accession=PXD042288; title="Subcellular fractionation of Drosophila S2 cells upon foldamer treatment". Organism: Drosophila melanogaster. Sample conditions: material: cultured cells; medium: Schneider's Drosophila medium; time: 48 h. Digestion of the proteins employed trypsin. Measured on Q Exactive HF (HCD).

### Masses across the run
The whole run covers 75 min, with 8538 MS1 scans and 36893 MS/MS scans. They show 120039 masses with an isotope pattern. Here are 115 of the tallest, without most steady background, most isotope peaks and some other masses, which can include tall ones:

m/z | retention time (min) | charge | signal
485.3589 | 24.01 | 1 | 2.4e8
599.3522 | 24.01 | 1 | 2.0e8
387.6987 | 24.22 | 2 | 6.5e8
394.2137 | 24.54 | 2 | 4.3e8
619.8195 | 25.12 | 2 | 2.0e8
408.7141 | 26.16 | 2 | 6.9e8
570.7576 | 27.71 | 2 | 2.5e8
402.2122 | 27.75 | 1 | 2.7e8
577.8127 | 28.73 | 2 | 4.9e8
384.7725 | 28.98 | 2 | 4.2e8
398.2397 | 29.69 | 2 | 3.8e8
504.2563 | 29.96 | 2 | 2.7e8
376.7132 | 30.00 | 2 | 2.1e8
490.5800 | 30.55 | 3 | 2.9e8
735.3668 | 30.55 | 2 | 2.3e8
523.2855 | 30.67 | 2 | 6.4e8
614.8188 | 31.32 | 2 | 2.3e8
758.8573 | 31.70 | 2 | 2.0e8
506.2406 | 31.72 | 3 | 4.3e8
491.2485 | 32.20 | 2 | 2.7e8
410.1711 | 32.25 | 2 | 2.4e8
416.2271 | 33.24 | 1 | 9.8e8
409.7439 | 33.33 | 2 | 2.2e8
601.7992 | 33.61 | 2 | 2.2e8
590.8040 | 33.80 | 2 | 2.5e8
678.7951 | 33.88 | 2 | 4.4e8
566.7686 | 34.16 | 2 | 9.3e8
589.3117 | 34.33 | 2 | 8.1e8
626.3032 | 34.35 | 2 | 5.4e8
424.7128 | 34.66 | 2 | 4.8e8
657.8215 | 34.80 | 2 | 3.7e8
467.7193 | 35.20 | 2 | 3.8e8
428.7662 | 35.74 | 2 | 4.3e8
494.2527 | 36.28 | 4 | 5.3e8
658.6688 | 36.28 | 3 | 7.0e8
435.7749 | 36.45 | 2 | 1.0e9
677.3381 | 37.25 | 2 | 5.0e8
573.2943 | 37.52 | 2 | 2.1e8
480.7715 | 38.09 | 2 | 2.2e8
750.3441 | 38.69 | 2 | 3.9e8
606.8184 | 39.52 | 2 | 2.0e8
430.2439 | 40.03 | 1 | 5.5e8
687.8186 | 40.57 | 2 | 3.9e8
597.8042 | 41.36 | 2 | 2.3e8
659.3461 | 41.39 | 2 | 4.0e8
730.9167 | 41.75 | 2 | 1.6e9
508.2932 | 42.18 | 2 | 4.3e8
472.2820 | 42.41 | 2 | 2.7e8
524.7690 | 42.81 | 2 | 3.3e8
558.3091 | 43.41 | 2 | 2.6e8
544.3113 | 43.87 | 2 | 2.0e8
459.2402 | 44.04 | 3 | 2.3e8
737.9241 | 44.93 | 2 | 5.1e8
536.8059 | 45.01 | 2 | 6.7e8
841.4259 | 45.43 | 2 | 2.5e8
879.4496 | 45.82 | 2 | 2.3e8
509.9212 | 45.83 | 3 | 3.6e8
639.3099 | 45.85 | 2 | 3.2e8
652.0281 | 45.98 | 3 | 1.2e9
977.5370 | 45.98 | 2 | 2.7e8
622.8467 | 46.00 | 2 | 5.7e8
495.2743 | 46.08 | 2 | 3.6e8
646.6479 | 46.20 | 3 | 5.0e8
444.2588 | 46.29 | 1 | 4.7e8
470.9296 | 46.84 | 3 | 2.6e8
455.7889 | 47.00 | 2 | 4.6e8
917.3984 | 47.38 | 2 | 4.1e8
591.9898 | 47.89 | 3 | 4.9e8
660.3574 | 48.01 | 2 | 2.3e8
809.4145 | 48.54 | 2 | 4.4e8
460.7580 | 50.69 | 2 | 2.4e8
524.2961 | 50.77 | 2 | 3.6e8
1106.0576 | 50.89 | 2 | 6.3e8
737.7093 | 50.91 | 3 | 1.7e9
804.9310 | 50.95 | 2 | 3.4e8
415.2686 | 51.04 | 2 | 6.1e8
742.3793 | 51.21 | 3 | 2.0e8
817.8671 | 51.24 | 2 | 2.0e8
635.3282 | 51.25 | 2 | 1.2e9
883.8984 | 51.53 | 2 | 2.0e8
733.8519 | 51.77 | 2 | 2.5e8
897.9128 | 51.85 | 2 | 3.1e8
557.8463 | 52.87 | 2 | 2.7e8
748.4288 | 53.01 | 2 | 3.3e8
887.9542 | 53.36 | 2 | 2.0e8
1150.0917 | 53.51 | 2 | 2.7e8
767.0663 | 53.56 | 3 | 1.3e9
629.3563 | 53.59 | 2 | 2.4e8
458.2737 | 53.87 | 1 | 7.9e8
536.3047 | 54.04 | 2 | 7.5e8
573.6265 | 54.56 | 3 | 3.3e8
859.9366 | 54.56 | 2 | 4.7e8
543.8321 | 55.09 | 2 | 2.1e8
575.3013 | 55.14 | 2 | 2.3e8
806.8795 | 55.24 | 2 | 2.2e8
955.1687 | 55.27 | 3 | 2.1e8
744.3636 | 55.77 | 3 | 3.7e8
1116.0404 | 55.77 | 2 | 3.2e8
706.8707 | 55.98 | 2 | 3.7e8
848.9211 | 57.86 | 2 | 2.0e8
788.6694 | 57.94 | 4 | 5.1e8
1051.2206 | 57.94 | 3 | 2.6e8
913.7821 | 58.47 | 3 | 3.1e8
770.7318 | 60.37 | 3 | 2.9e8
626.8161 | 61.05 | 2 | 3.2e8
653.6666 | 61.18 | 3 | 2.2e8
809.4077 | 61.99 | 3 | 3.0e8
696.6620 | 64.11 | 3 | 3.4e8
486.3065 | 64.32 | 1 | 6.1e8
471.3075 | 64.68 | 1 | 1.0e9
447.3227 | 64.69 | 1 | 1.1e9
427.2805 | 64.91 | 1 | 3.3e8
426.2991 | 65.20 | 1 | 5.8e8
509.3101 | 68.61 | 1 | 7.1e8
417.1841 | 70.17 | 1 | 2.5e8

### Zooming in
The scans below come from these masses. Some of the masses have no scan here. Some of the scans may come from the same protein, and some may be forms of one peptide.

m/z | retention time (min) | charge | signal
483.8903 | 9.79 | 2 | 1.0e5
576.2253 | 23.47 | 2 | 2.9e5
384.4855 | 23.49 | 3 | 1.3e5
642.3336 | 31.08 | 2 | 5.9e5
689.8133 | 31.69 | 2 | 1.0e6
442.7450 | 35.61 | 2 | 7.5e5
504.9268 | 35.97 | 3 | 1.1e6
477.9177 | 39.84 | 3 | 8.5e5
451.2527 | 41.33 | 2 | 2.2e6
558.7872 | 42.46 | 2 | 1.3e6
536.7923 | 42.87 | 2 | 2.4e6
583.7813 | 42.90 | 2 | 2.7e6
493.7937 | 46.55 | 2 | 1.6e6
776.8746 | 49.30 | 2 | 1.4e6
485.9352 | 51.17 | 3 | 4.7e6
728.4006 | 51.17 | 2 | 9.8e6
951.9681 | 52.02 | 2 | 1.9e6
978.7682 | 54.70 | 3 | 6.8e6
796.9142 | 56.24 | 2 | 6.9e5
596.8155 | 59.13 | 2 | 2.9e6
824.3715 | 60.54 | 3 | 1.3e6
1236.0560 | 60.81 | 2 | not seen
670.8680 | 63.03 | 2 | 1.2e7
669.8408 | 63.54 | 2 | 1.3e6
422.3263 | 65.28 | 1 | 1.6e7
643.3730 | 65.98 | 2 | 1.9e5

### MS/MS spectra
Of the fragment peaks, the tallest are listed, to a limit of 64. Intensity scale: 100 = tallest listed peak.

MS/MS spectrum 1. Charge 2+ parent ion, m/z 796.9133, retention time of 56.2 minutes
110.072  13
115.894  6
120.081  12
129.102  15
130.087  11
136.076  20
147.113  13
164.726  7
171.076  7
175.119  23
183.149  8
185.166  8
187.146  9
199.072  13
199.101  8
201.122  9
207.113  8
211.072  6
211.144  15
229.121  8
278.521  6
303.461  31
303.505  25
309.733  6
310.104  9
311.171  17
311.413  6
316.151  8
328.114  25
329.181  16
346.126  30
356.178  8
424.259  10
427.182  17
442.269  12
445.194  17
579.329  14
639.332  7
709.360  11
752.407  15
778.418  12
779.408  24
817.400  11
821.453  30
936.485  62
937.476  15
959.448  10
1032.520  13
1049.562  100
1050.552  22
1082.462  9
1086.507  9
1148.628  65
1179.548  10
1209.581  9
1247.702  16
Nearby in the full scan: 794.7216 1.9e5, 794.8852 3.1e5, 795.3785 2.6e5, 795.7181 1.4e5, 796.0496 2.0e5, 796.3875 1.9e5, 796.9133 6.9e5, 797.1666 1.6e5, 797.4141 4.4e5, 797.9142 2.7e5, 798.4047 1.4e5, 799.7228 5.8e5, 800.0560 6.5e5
Putative peptide: ESEVVLDEIQIYR
Estimated probability: 0.99
Close rivals: nothing close
Source protein: GH09096p (cyri, Q7K1H0)
Annotation: y1 (175.12), y4 (579.33), y6 (821.45), y7 (936.49), y8 (1049.56), y9 (1148.63), y10 (1247.70), b3 (346.13), b4 (445.19), b2-H2O (199.07), b3-H2O (328.11), b4-H2O (427.18), b6-H2O (639.33), internal EV-CO (201.12), internal EV (229.12), internal SEV (316.15), immonium Y (136.08)

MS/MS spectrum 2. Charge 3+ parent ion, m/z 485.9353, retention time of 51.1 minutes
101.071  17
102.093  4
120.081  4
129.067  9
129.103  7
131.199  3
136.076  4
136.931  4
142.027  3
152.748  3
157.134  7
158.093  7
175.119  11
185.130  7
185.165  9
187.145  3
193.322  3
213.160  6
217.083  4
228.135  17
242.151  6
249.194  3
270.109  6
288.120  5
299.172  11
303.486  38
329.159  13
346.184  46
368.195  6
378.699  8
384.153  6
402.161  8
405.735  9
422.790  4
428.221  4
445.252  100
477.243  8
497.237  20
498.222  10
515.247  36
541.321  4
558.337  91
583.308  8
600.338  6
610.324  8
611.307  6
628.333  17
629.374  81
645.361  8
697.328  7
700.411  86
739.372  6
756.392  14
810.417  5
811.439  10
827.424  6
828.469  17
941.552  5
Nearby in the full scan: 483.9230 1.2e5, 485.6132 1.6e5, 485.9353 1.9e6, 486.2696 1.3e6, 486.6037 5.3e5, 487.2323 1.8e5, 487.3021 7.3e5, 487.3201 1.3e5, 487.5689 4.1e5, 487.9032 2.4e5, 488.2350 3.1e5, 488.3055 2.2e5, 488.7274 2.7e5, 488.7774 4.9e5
Putative peptide: INASELQAALVNGR
Estimated probability: 0.99
Close rivals: nothing close
Source protein: GH27120p (Pef, Q7K2L7)
Annotation: y1 (175.12), y3 (346.18), y4 (445.25), y5 (558.34), y6 (629.37), y7 (700.41), y8 (828.47), y9 (941.55), b2 (228.14), b3 (299.17), b5 (515.25), b6 (628.33), b7 (756.39), b8 (827.42), y1-NH3 (158.09), y3-NH3 (329.16), y8-NH3 (811.44), b4-H2O (368.20), b5-H2O (497.24), b5-NH3 (498.22), b6-H2O (610.32), b6-NH3 (611.31), a6 (600.34), internal AL-CO (157.13), internal AL (185.13), internal LV-CO (185.17), internal LV (213.16), internal SE (217.08), internal LQ (242.15), internal ASE-H2O (270.11), internal ASE (288.12), internal NASE (402.16), immonium Q (101.07)

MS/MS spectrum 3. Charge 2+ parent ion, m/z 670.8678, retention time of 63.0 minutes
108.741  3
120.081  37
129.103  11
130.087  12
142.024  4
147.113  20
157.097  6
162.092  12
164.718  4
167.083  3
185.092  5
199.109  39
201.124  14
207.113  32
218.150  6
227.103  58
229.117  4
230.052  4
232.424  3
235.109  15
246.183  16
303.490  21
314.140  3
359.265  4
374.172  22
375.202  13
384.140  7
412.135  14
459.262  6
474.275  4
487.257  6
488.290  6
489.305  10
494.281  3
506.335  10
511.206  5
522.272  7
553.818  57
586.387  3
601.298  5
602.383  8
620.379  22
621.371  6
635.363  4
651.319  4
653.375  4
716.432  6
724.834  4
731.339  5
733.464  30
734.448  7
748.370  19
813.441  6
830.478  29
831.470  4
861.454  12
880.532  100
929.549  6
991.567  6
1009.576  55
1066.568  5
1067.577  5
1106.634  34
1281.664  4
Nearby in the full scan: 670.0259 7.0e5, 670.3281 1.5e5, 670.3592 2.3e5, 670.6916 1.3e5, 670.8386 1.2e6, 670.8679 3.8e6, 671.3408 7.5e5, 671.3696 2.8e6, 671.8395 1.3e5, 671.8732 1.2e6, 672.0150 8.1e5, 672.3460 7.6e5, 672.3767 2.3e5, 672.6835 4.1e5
Putative peptide: FSPEFINFLVK
Estimated probability: 0.99
Close rivals: nothing close
Source protein: GH27120p (Pef, Q7K2L7)
Annotation: y1 (147.11), y2 (246.18), y3 (359.27), y4 (506.34), y5 (620.38), y6 (733.46), y7 (880.53), y8 (1009.58), y9 (1106.63), y9++ (553.82), b2 (235.11), y1-H2O (129.10), y1-NH3 (130.09), y4-NH3 (489.31), y6-NH3 (716.43), y8-H2O (991.57), a2 (207.11), internal SP-CO (157.10), internal SP-H2O (167.08), internal SP (185.09), internal PE-CO (199.11), internal PE (227.10), internal PEF (374.17), internal FIN (375.20), internal NFLV (474.28), internal PEFI (487.26), internal INFL (488.29), internal FINF (522.27), internal PEFIN (601.30), internal PEFINF (748.37), immonium F (120.08)

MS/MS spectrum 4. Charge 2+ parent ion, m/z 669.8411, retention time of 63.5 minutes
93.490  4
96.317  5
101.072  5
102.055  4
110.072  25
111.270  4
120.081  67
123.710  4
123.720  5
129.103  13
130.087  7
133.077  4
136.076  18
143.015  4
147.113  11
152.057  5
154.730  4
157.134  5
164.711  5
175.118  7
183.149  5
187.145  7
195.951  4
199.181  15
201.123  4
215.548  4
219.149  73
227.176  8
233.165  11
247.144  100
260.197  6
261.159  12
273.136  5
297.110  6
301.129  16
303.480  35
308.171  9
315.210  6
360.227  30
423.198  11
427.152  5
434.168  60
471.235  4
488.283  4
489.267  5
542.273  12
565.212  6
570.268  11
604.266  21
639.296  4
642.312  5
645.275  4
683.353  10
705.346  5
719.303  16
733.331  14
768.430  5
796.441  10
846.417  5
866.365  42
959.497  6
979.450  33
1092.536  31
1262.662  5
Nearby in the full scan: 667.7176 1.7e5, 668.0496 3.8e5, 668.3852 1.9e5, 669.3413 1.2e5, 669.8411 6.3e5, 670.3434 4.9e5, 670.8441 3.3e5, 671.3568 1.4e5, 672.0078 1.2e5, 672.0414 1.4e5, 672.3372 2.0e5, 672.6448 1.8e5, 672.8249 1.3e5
Putative peptide: no reliable match

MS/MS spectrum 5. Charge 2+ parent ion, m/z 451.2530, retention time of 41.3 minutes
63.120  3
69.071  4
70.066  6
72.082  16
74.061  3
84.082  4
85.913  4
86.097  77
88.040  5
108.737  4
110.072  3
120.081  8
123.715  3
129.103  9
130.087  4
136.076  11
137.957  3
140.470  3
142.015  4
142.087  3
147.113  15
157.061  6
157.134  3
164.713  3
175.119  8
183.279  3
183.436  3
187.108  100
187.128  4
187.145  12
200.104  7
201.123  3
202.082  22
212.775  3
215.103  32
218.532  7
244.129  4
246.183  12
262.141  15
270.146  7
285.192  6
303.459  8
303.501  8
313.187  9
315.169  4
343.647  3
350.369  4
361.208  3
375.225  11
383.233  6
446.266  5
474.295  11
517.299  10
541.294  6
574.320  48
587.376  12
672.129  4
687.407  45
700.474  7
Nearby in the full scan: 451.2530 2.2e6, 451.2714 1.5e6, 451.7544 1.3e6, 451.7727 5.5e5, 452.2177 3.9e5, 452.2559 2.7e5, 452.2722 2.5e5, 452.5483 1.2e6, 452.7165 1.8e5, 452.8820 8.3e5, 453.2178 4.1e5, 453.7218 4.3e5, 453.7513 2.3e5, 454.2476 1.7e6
Putative peptide: DVIGAALDK
Estimated probability: 0.99
Close rivals: nothing close
Source protein: Dihydropyrimidine dehydrogenase [NADP(+)] (su(r), Q4TWT4)
Annotation: y1 (147.11), y2 (262.14), y3 (375.23), y4 (446.27), y5 (517.30), y6 (574.32), y7 (687.41), b2 (215.10), y1-H2O (129.10), y1-NH3 (130.09), y2-H2O (244.13), a1 (88.04), a2 (187.11), internal GAA (200.10), internal IGAA (313.19), immonium V (72.08), immonium K-NH3 (84.08), immonium L/I (86.10)

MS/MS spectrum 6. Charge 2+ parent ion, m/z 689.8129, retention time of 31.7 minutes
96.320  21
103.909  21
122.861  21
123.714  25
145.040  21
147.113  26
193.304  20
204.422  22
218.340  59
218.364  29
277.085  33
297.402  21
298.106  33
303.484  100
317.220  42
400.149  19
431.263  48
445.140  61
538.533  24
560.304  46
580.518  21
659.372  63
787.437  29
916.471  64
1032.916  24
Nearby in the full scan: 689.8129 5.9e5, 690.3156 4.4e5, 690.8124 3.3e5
Putative peptide: none found

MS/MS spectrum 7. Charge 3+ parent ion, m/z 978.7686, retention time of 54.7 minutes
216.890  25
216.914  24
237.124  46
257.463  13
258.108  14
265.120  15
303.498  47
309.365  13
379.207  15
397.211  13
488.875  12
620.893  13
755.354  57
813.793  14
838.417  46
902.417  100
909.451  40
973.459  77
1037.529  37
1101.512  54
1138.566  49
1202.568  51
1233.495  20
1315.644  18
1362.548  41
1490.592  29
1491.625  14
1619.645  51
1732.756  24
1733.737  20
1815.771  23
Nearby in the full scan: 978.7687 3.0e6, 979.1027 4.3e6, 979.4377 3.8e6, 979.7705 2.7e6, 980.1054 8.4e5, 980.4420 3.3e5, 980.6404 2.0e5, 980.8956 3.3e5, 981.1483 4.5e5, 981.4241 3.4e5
Putative peptide: TYDQDSSGHIEEQELTQAFTQM(+15.99)GFR
Estimated probability: 0.90
Close rivals: nothing close
Source protein: GH27120p (Pef, Q7K2L7)
Annotation: y3 (379.21), y6 (755.35), y7 (902.42), y8 (973.46), y9 (1101.51), y10 (1202.57), y11 (1315.64), b2 (265.12), b11 (1233.50), b12 (1362.55), b13 (1490.59), b14 (1619.65), b15 (1732.76), y7-CH4SO (838.42), y8-CH4SO (909.45), y10-CH4SO (1138.57), b16-H2O (1815.77), a2 (237.12), internal EQ (258.11)

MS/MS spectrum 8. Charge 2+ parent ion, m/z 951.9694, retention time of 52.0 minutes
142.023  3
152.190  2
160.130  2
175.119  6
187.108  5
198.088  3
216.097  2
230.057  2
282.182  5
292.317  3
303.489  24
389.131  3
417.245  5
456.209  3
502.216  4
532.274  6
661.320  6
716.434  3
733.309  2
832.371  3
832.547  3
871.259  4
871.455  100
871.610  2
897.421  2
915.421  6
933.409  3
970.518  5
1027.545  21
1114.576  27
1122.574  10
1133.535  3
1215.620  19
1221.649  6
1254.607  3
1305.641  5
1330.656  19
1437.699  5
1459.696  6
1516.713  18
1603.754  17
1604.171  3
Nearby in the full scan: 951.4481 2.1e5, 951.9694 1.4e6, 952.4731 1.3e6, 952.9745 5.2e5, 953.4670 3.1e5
Putative peptide: VSISGEDTSGVPLEDLER
Estimated probability: 0.99
Close rivals: nothing close
Source protein: AMP deaminase (AMPdeam, X2JEY5)
Annotation: y1 (175.12), y3 (417.25), y4 (532.27), y5 (661.32), y7 (871.46), y8 (970.52), y9 (1027.55), y10 (1114.58), y11 (1215.62), y12 (1330.66), y13 (1459.70), y14 (1516.71), y15 (1603.75), b2 (187.11), b10 (933.41), b3-H2O (282.18), internal SGED (389.13)

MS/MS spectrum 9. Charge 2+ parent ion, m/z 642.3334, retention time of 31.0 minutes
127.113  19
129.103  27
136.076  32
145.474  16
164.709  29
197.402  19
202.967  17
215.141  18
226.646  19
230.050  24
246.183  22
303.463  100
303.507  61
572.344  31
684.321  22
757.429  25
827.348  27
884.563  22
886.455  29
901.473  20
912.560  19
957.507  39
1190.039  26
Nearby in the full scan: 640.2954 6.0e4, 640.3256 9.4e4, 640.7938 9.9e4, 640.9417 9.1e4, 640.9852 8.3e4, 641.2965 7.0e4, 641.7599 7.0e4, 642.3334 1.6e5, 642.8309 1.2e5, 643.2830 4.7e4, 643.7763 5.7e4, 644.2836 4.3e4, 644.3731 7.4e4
Putative peptide: TPQAEANPLSQK
Estimated probability: 0.90
Close rivals: nothing close
Source protein: Dihydropyrimidine dehydrogenase [NADP(+)] (su(r), Q4TWT4)
Annotation: y5 (572.34), y7 (757.43), y8 (886.46), y9 (957.51), y1-H2O (129.10)

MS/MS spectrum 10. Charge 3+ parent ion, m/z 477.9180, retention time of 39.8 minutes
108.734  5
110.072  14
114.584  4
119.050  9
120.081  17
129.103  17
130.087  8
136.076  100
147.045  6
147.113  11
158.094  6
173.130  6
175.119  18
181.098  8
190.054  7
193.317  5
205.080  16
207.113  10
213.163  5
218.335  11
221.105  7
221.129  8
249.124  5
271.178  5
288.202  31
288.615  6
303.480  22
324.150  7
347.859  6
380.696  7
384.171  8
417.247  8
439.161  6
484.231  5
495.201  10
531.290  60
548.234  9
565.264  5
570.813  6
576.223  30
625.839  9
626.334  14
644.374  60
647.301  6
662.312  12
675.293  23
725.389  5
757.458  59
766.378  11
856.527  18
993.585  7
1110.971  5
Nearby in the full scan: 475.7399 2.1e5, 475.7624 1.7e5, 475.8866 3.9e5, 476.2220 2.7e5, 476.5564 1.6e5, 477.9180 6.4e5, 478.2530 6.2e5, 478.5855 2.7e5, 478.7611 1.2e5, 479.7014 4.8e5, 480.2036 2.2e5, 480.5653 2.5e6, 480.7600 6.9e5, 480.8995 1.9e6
Putative peptide: YQM(+15.99)HVLLNELR
Estimated probability: 0.99
Close rivals: nothing close
Source protein: AMP deaminase (AMPdeam, X2JEY5)
Annotation: y1 (175.12), y2 (288.20), y3 (417.25), y4 (531.29), y5 (644.37), y6 (757.46), y7 (856.53), y8 (993.59), y9++ (570.81), b3 (439.16), b4 (576.22), b4++ (288.62), b5 (675.29), y1-NH3 (158.09), y2-NH3 (271.18), y10-H2O++ (625.84), y10-NH3++ (626.33), a5 (647.30), internal M(+15.99)HV (384.17), immonium H (110.07), immonium Y (136.08)

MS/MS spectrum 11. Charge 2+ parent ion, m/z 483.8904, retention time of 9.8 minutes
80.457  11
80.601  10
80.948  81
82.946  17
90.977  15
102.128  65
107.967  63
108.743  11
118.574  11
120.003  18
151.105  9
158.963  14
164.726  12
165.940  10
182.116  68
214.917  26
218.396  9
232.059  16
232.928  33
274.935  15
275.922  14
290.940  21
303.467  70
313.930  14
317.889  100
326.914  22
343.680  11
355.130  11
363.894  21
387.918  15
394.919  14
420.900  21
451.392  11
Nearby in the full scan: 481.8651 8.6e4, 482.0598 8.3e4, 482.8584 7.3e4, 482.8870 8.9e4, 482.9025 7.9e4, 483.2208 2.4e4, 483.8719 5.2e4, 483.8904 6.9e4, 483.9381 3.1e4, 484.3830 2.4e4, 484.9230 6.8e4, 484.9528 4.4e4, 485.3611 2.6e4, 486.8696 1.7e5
Putative peptide: unknown

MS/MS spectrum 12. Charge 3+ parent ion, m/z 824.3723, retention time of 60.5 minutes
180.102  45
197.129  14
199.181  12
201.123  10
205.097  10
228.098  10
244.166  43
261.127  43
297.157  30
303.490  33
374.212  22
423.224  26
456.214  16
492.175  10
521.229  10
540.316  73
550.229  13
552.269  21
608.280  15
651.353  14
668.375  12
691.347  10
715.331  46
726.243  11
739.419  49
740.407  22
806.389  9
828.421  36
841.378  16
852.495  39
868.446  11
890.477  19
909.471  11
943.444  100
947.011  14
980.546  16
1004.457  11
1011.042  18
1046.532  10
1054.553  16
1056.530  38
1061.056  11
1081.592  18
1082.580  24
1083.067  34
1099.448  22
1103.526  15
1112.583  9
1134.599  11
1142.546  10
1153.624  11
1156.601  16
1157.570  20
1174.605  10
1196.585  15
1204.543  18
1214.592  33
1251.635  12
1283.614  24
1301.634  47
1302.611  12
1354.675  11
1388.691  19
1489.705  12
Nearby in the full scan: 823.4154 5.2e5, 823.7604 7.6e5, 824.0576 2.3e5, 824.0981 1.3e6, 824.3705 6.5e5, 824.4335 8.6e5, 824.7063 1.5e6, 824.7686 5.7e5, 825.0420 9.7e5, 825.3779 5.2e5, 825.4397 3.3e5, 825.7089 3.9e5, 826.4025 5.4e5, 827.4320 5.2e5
Putative peptide: LM(+15.99)ISM(+15.99)FDNDASGTIDIYEFEK
Estimated probability: 0.99
Close rivals: nothing close
Source protein: GH27120p (Pef, Q7K2L7)
Annotation: y3 (423.22), y4 (552.27), y5 (715.33), y6 (828.42), y7 (943.44), y8 (1056.53), y9 (1157.57), y10 (1214.59), y11 (1301.63), b2 (261.13), b3 (374.21), b5 (608.28), b9 (1099.45), y10-H2O (1196.59), y11-H2O (1283.61), b2-CH4SO (197.13), b6-CH4SO (691.35), internal FDND (492.18), internal DIYE (521.23)

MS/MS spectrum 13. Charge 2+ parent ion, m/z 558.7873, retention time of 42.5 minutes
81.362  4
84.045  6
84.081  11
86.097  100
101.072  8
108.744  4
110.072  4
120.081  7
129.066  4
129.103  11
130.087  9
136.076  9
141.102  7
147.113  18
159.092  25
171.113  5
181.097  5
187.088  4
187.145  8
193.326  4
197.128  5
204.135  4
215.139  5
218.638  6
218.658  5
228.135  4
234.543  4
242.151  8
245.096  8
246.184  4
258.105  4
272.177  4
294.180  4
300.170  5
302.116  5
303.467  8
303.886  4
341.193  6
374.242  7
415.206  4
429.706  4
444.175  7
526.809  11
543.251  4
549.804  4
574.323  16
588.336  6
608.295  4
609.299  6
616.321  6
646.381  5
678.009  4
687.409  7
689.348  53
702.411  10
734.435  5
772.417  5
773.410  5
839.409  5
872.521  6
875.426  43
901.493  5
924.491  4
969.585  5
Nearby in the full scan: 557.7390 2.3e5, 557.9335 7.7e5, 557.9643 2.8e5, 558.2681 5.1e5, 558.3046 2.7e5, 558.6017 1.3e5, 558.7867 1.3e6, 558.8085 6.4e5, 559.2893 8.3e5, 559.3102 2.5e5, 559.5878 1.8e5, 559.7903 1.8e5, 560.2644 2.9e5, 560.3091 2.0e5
Putative peptide: GALWDAEQVK
Estimated probability: 0.99
Close rivals: nothing close
Source protein: Dihydropyrimidine dehydrogenase [NADP(+)] (su(r), Q4TWT4)
Annotation: y1 (147.11), y2 (246.18), y3 (374.24), y5 (574.32), y6 (689.35), y7 (875.43), b2 (129.07), b3 (242.15), b5 (543.25), y1-H2O (129.10), y1-NH3 (130.09), y7-NH3++ (429.71), a2 (101.07), internal QV (228.14), internal LW-CO (272.18), internal LW (300.17), internal WD (302.12), internal DAEQ (444.18), immonium E-H2O (84.05), immonium K-NH3 (84.08), immonium L/I (86.10), immonium W (159.09)

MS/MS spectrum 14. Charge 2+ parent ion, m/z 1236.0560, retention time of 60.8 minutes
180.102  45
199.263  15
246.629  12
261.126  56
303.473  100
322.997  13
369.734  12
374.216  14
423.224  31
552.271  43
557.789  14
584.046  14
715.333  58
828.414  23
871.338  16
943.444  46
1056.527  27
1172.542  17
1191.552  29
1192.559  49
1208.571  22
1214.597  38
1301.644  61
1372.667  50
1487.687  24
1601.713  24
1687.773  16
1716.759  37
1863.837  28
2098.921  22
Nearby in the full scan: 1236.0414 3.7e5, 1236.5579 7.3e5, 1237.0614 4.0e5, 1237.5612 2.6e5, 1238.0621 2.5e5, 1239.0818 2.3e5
The same neutral mass as scan 12, at another charge and at about the same time. The peaks in common include that scan's y3, y4, y5, y6, y7, y8, y10 and y11.
Putative peptide: LM(+15.99)ISM(+15.99)FDNDASGTIDIYEFEK
Estimated probability: 0.99
Close rivals: nothing close
Source protein: GH27120p (Pef, Q7K2L7)
Annotation: y3 (423.22), y4 (552.27), y5 (715.33), y6 (828.41), y7 (943.44), y8 (1056.53), y10 (1214.60), y11 (1301.64), y12 (1372.67), y13 (1487.69), y15 (1716.76), y16 (1863.84), b2 (261.13), b3 (374.22)

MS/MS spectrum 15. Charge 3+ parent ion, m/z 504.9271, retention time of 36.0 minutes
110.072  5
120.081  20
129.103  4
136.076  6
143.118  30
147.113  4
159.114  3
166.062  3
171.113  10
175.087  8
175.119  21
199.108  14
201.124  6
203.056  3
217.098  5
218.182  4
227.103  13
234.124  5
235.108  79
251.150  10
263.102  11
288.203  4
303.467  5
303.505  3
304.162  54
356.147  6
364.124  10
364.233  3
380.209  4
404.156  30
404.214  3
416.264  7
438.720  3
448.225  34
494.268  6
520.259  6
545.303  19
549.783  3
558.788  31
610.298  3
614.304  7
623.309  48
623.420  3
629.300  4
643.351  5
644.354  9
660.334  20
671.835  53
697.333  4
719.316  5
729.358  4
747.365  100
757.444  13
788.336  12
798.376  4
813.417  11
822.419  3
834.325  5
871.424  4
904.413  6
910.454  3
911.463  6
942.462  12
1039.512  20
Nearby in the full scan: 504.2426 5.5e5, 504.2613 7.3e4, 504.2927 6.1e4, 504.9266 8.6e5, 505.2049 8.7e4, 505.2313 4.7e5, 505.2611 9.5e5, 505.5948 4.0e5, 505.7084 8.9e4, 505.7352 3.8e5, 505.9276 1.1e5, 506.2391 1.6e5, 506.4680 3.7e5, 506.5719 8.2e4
Putative peptide: AVPEEVELARDER
Estimated probability: 0.99
Close rivals: nothing close
Source protein: Dihydropyrimidine dehydrogenase [NADP(+)] (su(r), Q4TWT4)
Annotation: y1 (175.12), y2 (304.16), y6++ (380.21), y8++ (494.27), y9++ (558.79), y10++ (623.31), y11++ (671.84), y11+++ (448.23), b2 (171.11), y5-NH3 (629.30), y7-NH3 (871.42), y9-H2O++ (549.78), y10-H2O++ (614.30), a2 (143.12), internal PEE (356.15)
Apparently also in the isolation window: VEQFVLTSPHDNK, 3+, precursor 505.26. Ions: y1 (147.11), y5 (610.30), y6 (697.33), y7 (798.38), y8 (911.46)

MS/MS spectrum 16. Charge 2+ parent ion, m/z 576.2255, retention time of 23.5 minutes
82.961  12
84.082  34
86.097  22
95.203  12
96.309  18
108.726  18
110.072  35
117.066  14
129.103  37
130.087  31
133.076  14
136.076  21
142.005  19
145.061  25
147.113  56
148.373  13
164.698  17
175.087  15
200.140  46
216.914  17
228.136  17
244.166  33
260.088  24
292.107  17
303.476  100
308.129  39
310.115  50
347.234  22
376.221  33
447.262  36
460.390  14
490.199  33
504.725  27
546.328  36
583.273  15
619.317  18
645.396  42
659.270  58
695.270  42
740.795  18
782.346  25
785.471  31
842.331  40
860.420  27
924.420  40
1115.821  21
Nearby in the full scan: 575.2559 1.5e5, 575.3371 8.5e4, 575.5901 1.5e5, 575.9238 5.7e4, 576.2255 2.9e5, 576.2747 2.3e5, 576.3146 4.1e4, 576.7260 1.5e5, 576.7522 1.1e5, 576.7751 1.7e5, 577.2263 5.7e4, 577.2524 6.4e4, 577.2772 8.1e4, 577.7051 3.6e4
Putative peptide: GDHFSDNAC[+58.0055]K
Estimated probability: 0.90
Close rivals: nothing close
Source protein: GH27120p (Pef, Q7K2L7)
Annotation: y1 (147.11), y2 (308.13), y6 (695.27), y7 (842.33), y8++ (490.20), b3 (310.12), y1-H2O (129.10), y1-NH3 (130.09), b3-H2O (292.11), a2 (145.06), immonium K-NH3 (84.08), immonium H (110.07)

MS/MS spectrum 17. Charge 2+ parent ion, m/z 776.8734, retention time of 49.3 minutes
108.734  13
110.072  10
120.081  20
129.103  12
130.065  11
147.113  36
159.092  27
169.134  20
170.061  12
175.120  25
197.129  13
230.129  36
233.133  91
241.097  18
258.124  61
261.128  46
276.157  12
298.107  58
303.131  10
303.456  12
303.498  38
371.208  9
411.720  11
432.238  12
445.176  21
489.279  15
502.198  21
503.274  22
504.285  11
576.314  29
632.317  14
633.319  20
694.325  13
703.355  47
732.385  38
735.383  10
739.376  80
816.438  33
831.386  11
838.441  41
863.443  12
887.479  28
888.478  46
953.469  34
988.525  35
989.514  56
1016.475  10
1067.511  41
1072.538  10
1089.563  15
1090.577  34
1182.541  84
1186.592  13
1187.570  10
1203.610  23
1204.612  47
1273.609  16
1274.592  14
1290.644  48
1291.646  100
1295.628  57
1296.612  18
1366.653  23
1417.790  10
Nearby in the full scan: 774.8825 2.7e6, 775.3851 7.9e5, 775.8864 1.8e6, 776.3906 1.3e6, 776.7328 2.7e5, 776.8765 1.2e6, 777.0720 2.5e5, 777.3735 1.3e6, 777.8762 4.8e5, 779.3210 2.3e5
Putative peptide: WAIDNDVYSSNIR
Estimated probability: 0.99
Close rivals: nothing close
Source protein: AMP deaminase (AMPdeam, X2JEY5)
Annotation: y1 (175.12), y4 (489.28), y5 (576.31), y6 (739.38), y7 (838.44), y8 (953.47), y9 (1067.51), y10 (1182.54), y11 (1295.63), y12 (1366.65), b2 (258.12), b3 (371.21), a2 (230.13), immonium W (159.09)

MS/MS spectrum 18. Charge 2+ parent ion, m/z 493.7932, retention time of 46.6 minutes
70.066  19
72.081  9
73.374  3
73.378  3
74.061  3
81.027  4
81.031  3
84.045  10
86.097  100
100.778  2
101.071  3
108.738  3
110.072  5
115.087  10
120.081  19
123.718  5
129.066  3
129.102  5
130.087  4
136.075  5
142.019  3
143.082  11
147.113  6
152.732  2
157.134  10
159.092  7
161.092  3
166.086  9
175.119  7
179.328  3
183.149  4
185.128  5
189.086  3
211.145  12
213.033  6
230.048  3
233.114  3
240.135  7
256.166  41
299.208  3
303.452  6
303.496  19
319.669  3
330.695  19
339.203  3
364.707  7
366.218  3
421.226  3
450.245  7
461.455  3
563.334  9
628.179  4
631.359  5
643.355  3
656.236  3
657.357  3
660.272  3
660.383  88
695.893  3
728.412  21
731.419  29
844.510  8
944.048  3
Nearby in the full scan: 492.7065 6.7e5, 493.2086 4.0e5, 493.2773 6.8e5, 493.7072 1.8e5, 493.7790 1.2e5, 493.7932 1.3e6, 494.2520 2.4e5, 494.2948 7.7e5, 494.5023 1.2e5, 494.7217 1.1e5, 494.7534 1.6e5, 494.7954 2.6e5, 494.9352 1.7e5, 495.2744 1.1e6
Putative peptide: AALAPLQFR
Estimated probability: 0.99
Close rivals: nothing close
Source protein: Dihydropyrimidine dehydrogenase [NADP(+)] (su(r), Q4TWT4)
Annotation: y1 (175.12), y3 (450.25), y4 (563.33), y5 (660.38), y5++ (330.70), y6 (731.42), y6++ (366.22), y7 (844.51), b2 (143.08), b3 (256.17), y5-NH3 (643.36), a2 (115.09), internal AL-CO (157.13), internal PL-CO (183.15), internal AL (185.13), internal PL (211.15), internal PLQ (339.20), immonium P (70.07), immonium Q-NH3 (84.05), immonium L/I (86.10), immonium Q (101.07), immonium F (120.08)

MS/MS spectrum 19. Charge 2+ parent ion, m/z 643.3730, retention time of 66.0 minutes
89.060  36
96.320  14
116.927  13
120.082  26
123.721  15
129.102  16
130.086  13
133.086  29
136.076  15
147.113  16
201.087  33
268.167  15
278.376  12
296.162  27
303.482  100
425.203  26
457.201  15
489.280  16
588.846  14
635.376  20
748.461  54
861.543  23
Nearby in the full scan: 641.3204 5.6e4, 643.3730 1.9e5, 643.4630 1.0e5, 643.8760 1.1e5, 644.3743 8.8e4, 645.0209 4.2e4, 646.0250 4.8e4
Putative peptide: (-17.03)-QLAEILEFVLK
Estimated probability: 0.99
Close rivals: nothing close
Source protein: GH09096p (cyri, Q7K1H0)
Annotation: y1 (147.11), y5 (635.38), y6 (748.46), y7 (861.54), b3 (296.16), b4 (425.20), y1-H2O (129.10), y1-NH3 (130.09), a3 (268.17), internal AE (201.09), immonium F (120.08)

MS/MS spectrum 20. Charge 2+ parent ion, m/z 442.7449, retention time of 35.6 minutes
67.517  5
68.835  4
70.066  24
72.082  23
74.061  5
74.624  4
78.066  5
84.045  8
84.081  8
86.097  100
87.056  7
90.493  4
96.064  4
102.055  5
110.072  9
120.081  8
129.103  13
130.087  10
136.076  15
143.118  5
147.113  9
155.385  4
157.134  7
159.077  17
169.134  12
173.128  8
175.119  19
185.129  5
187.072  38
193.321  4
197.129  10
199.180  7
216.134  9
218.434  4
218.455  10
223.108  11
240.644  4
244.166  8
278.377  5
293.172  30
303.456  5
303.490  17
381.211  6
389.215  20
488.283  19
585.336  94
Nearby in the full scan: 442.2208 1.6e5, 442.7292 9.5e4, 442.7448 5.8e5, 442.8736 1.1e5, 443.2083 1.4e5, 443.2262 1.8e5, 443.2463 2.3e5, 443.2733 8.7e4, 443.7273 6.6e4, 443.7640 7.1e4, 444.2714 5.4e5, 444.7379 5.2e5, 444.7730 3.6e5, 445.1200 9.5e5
Putative peptide: GELPVVDR
Estimated probability: 0.98
Close rivals: nothing close
Source protein: Dihydropyrimidine dehydrogenase [NADP(+)] (su(r), Q4TWT4)
Annotation: y1 (175.12), y3 (389.22), y4 (488.28), y5 (585.34), y5++ (293.17), b2 (187.07), a2 (159.08), internal PV-CO (169.13), internal PV (197.13), immonium P (70.07), immonium V (72.08), immonium E-H2O (84.05), immonium L/I (86.10), immonium E (102.06)

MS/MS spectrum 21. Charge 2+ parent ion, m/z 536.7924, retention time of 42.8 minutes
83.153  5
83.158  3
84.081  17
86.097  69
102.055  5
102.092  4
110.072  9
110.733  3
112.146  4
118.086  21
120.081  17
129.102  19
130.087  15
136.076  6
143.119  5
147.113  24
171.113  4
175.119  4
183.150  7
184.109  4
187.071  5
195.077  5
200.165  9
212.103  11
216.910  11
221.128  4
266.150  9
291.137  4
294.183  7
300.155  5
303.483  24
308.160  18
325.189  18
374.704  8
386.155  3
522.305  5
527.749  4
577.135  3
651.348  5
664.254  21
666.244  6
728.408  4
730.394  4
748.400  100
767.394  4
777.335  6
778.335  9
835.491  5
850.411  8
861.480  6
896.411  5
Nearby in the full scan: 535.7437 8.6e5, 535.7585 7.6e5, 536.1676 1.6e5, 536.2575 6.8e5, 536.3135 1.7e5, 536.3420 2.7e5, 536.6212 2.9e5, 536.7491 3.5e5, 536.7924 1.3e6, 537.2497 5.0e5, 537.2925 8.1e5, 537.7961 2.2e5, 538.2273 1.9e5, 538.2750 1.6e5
Putative peptide: NPLPEYLAR
Estimated probability: 0.99
Close rivals: nothing close
Source protein: AMP deaminase (AMPdeam, X2JEY5)
Annotation: y1 (175.12), y4 (522.31), y5 (651.35), y6 (748.40), y6++ (374.70), y7 (861.48), b2 (212.10), b3 (325.19), y6-H2O (730.39), b2-NH3 (195.08), b3-NH3 (308.16), a2 (184.11), immonium L/I (86.10), immonium E (102.06), immonium Y (136.08)

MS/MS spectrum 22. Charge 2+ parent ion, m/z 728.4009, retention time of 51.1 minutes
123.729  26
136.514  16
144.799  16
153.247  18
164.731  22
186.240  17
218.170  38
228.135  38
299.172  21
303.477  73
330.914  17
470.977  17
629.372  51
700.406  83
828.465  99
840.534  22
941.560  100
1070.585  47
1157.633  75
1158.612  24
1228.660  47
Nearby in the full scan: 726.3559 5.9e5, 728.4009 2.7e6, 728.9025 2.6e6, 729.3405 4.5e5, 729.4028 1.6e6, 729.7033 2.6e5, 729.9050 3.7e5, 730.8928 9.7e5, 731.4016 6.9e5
Same neutral mass as scan 2, at another charge and at about the same time. Shared peaks include that scan's b2, b3, y6, y7, y8 and y9.
Putative peptide: INASELQAALVNGR
Estimated probability: 0.99
Close rivals: nothing close
Source protein: GH27120p (Pef, Q7K2L7)
Annotation: y6 (629.37), y7 (700.41), y8 (828.47), y9 (941.56), y10 (1070.59), y11 (1157.63), y12 (1228.66), b2 (228.14), b3 (299.17)

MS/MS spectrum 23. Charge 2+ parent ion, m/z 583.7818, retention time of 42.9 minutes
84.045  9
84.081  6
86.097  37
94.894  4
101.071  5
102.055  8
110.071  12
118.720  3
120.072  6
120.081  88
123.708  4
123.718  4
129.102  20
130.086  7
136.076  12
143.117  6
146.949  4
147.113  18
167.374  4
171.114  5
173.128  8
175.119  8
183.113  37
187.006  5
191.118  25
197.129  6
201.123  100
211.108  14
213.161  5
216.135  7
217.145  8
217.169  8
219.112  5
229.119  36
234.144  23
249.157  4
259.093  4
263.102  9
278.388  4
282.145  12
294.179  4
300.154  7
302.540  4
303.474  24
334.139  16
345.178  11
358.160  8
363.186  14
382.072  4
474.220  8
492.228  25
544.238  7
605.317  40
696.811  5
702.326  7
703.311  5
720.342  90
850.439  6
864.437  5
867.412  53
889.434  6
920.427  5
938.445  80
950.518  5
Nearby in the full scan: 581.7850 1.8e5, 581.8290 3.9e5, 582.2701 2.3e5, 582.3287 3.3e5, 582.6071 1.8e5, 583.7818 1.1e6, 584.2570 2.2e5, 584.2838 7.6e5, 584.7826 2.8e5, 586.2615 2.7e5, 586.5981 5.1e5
Putative peptide: EVAFDLEESK
Estimated probability: 0.99
Close rivals: nothing close
Source protein: AMP deaminase (AMPdeam, X2JEY5)
Annotation: y1 (147.11), y2 (234.14), y3 (363.19), y4 (492.23), y5 (605.32), y6 (720.34), y7 (867.41), y8 (938.45), b2 (229.12), b3 (300.15), y1-H2O (129.10), y1-NH3 (130.09), y2-H2O (216.14), y3-H2O (345.18), y4-H2O (474.22), y6-H2O (702.33), y6-NH3 (703.31), y8-H2O (920.43), b2-H2O (211.11), b3-H2O (282.15), b5-H2O (544.24), a1 (102.06), a2 (201.12), internal VA-CO (143.12), internal VA (171.11), internal AF-CO (191.12), internal AF (219.11), internal EE (259.09), internal FD (263.10), internal AFD (334.14), internal DLE (358.16), immonium E-H2O (84.05), immonium K-NH3 (84.08), immonium L/I (86.10), immonium F (120.08)

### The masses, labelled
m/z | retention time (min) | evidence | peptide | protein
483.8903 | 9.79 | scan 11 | unknown | -
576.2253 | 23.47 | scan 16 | GDHFSDNAC[+58.0055]K | Pef
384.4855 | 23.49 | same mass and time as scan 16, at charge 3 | GDHFSDNAC[+58.0055]K | Pef
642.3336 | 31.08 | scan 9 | TPQAEANPLSQK | su(r)
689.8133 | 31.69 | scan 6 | unknown | -
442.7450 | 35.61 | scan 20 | GELPVVDR | su(r)
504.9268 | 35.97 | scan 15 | AVPEEVELARDER | su(r)
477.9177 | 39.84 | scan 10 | YQM(+15.99)HVLLNELR | AMPdeam
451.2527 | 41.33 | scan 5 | DVIGAALDK | su(r)
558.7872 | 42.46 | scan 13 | GALWDAEQVK | su(r)
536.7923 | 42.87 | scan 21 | NPLPEYLAR | AMPdeam
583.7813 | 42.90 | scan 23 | EVAFDLEESK | AMPdeam
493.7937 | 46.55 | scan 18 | AALAPLQFR | su(r)
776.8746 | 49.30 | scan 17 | WAIDNDVYSSNIR | AMPdeam
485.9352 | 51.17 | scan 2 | INASELQAALVNGR | Pef
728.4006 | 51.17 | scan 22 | INASELQAALVNGR | Pef
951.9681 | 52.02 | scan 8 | VSISGEDTSGVPLEDLER | AMPdeam
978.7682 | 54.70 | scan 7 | TYDQDSSGHIEEQELTQAFTQM(+15.99)GFR | Pef
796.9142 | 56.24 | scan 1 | ESEVVLDEIQIYR | cyri
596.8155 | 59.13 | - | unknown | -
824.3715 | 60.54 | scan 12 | LM(+15.99)ISM(+15.99)FDNDASGTIDIYEFEK | Pef
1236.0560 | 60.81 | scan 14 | LM(+15.99)ISM(+15.99)FDNDASGTIDIYEFEK | Pef
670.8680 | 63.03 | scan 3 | FSPEFINFLVK | Pef
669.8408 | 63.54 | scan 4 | unknown | -
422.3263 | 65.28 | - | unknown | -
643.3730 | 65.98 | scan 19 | (-17.03)-QLAEILEFVLK | cyri

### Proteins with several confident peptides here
- Scans 1 and 19: 2 peptides of GH09096p (cyri, Q7K1H0). These scans cover residues 49-61 and 134-144 of its 324 residues.
- Scans 2, 3, 7, 12, 14, 16 and 22: 5 peptides of GH27120p (Pef, Q7K2L7). These scans cover residues 50-94 and 108-143 of its 199 residues.
- Scans 5, 9, 13, 15, 18 and 20: 6 peptides of Dihydropyrimidine dehydrogenase [NADP(+)] (su(r), Q4TWT4). These scans cover residues 175-186, 371-383, 448-464, 896-905 and 923-931 of its 1031 residues.
- Scans 8, 10, 17, 21 and 23: 5 peptides of AMP deaminase (AMPdeam, X2JEY5). These scans cover residues 162-179, 315-325, 453-462, 486-498 and 676-684 of its 798 residues.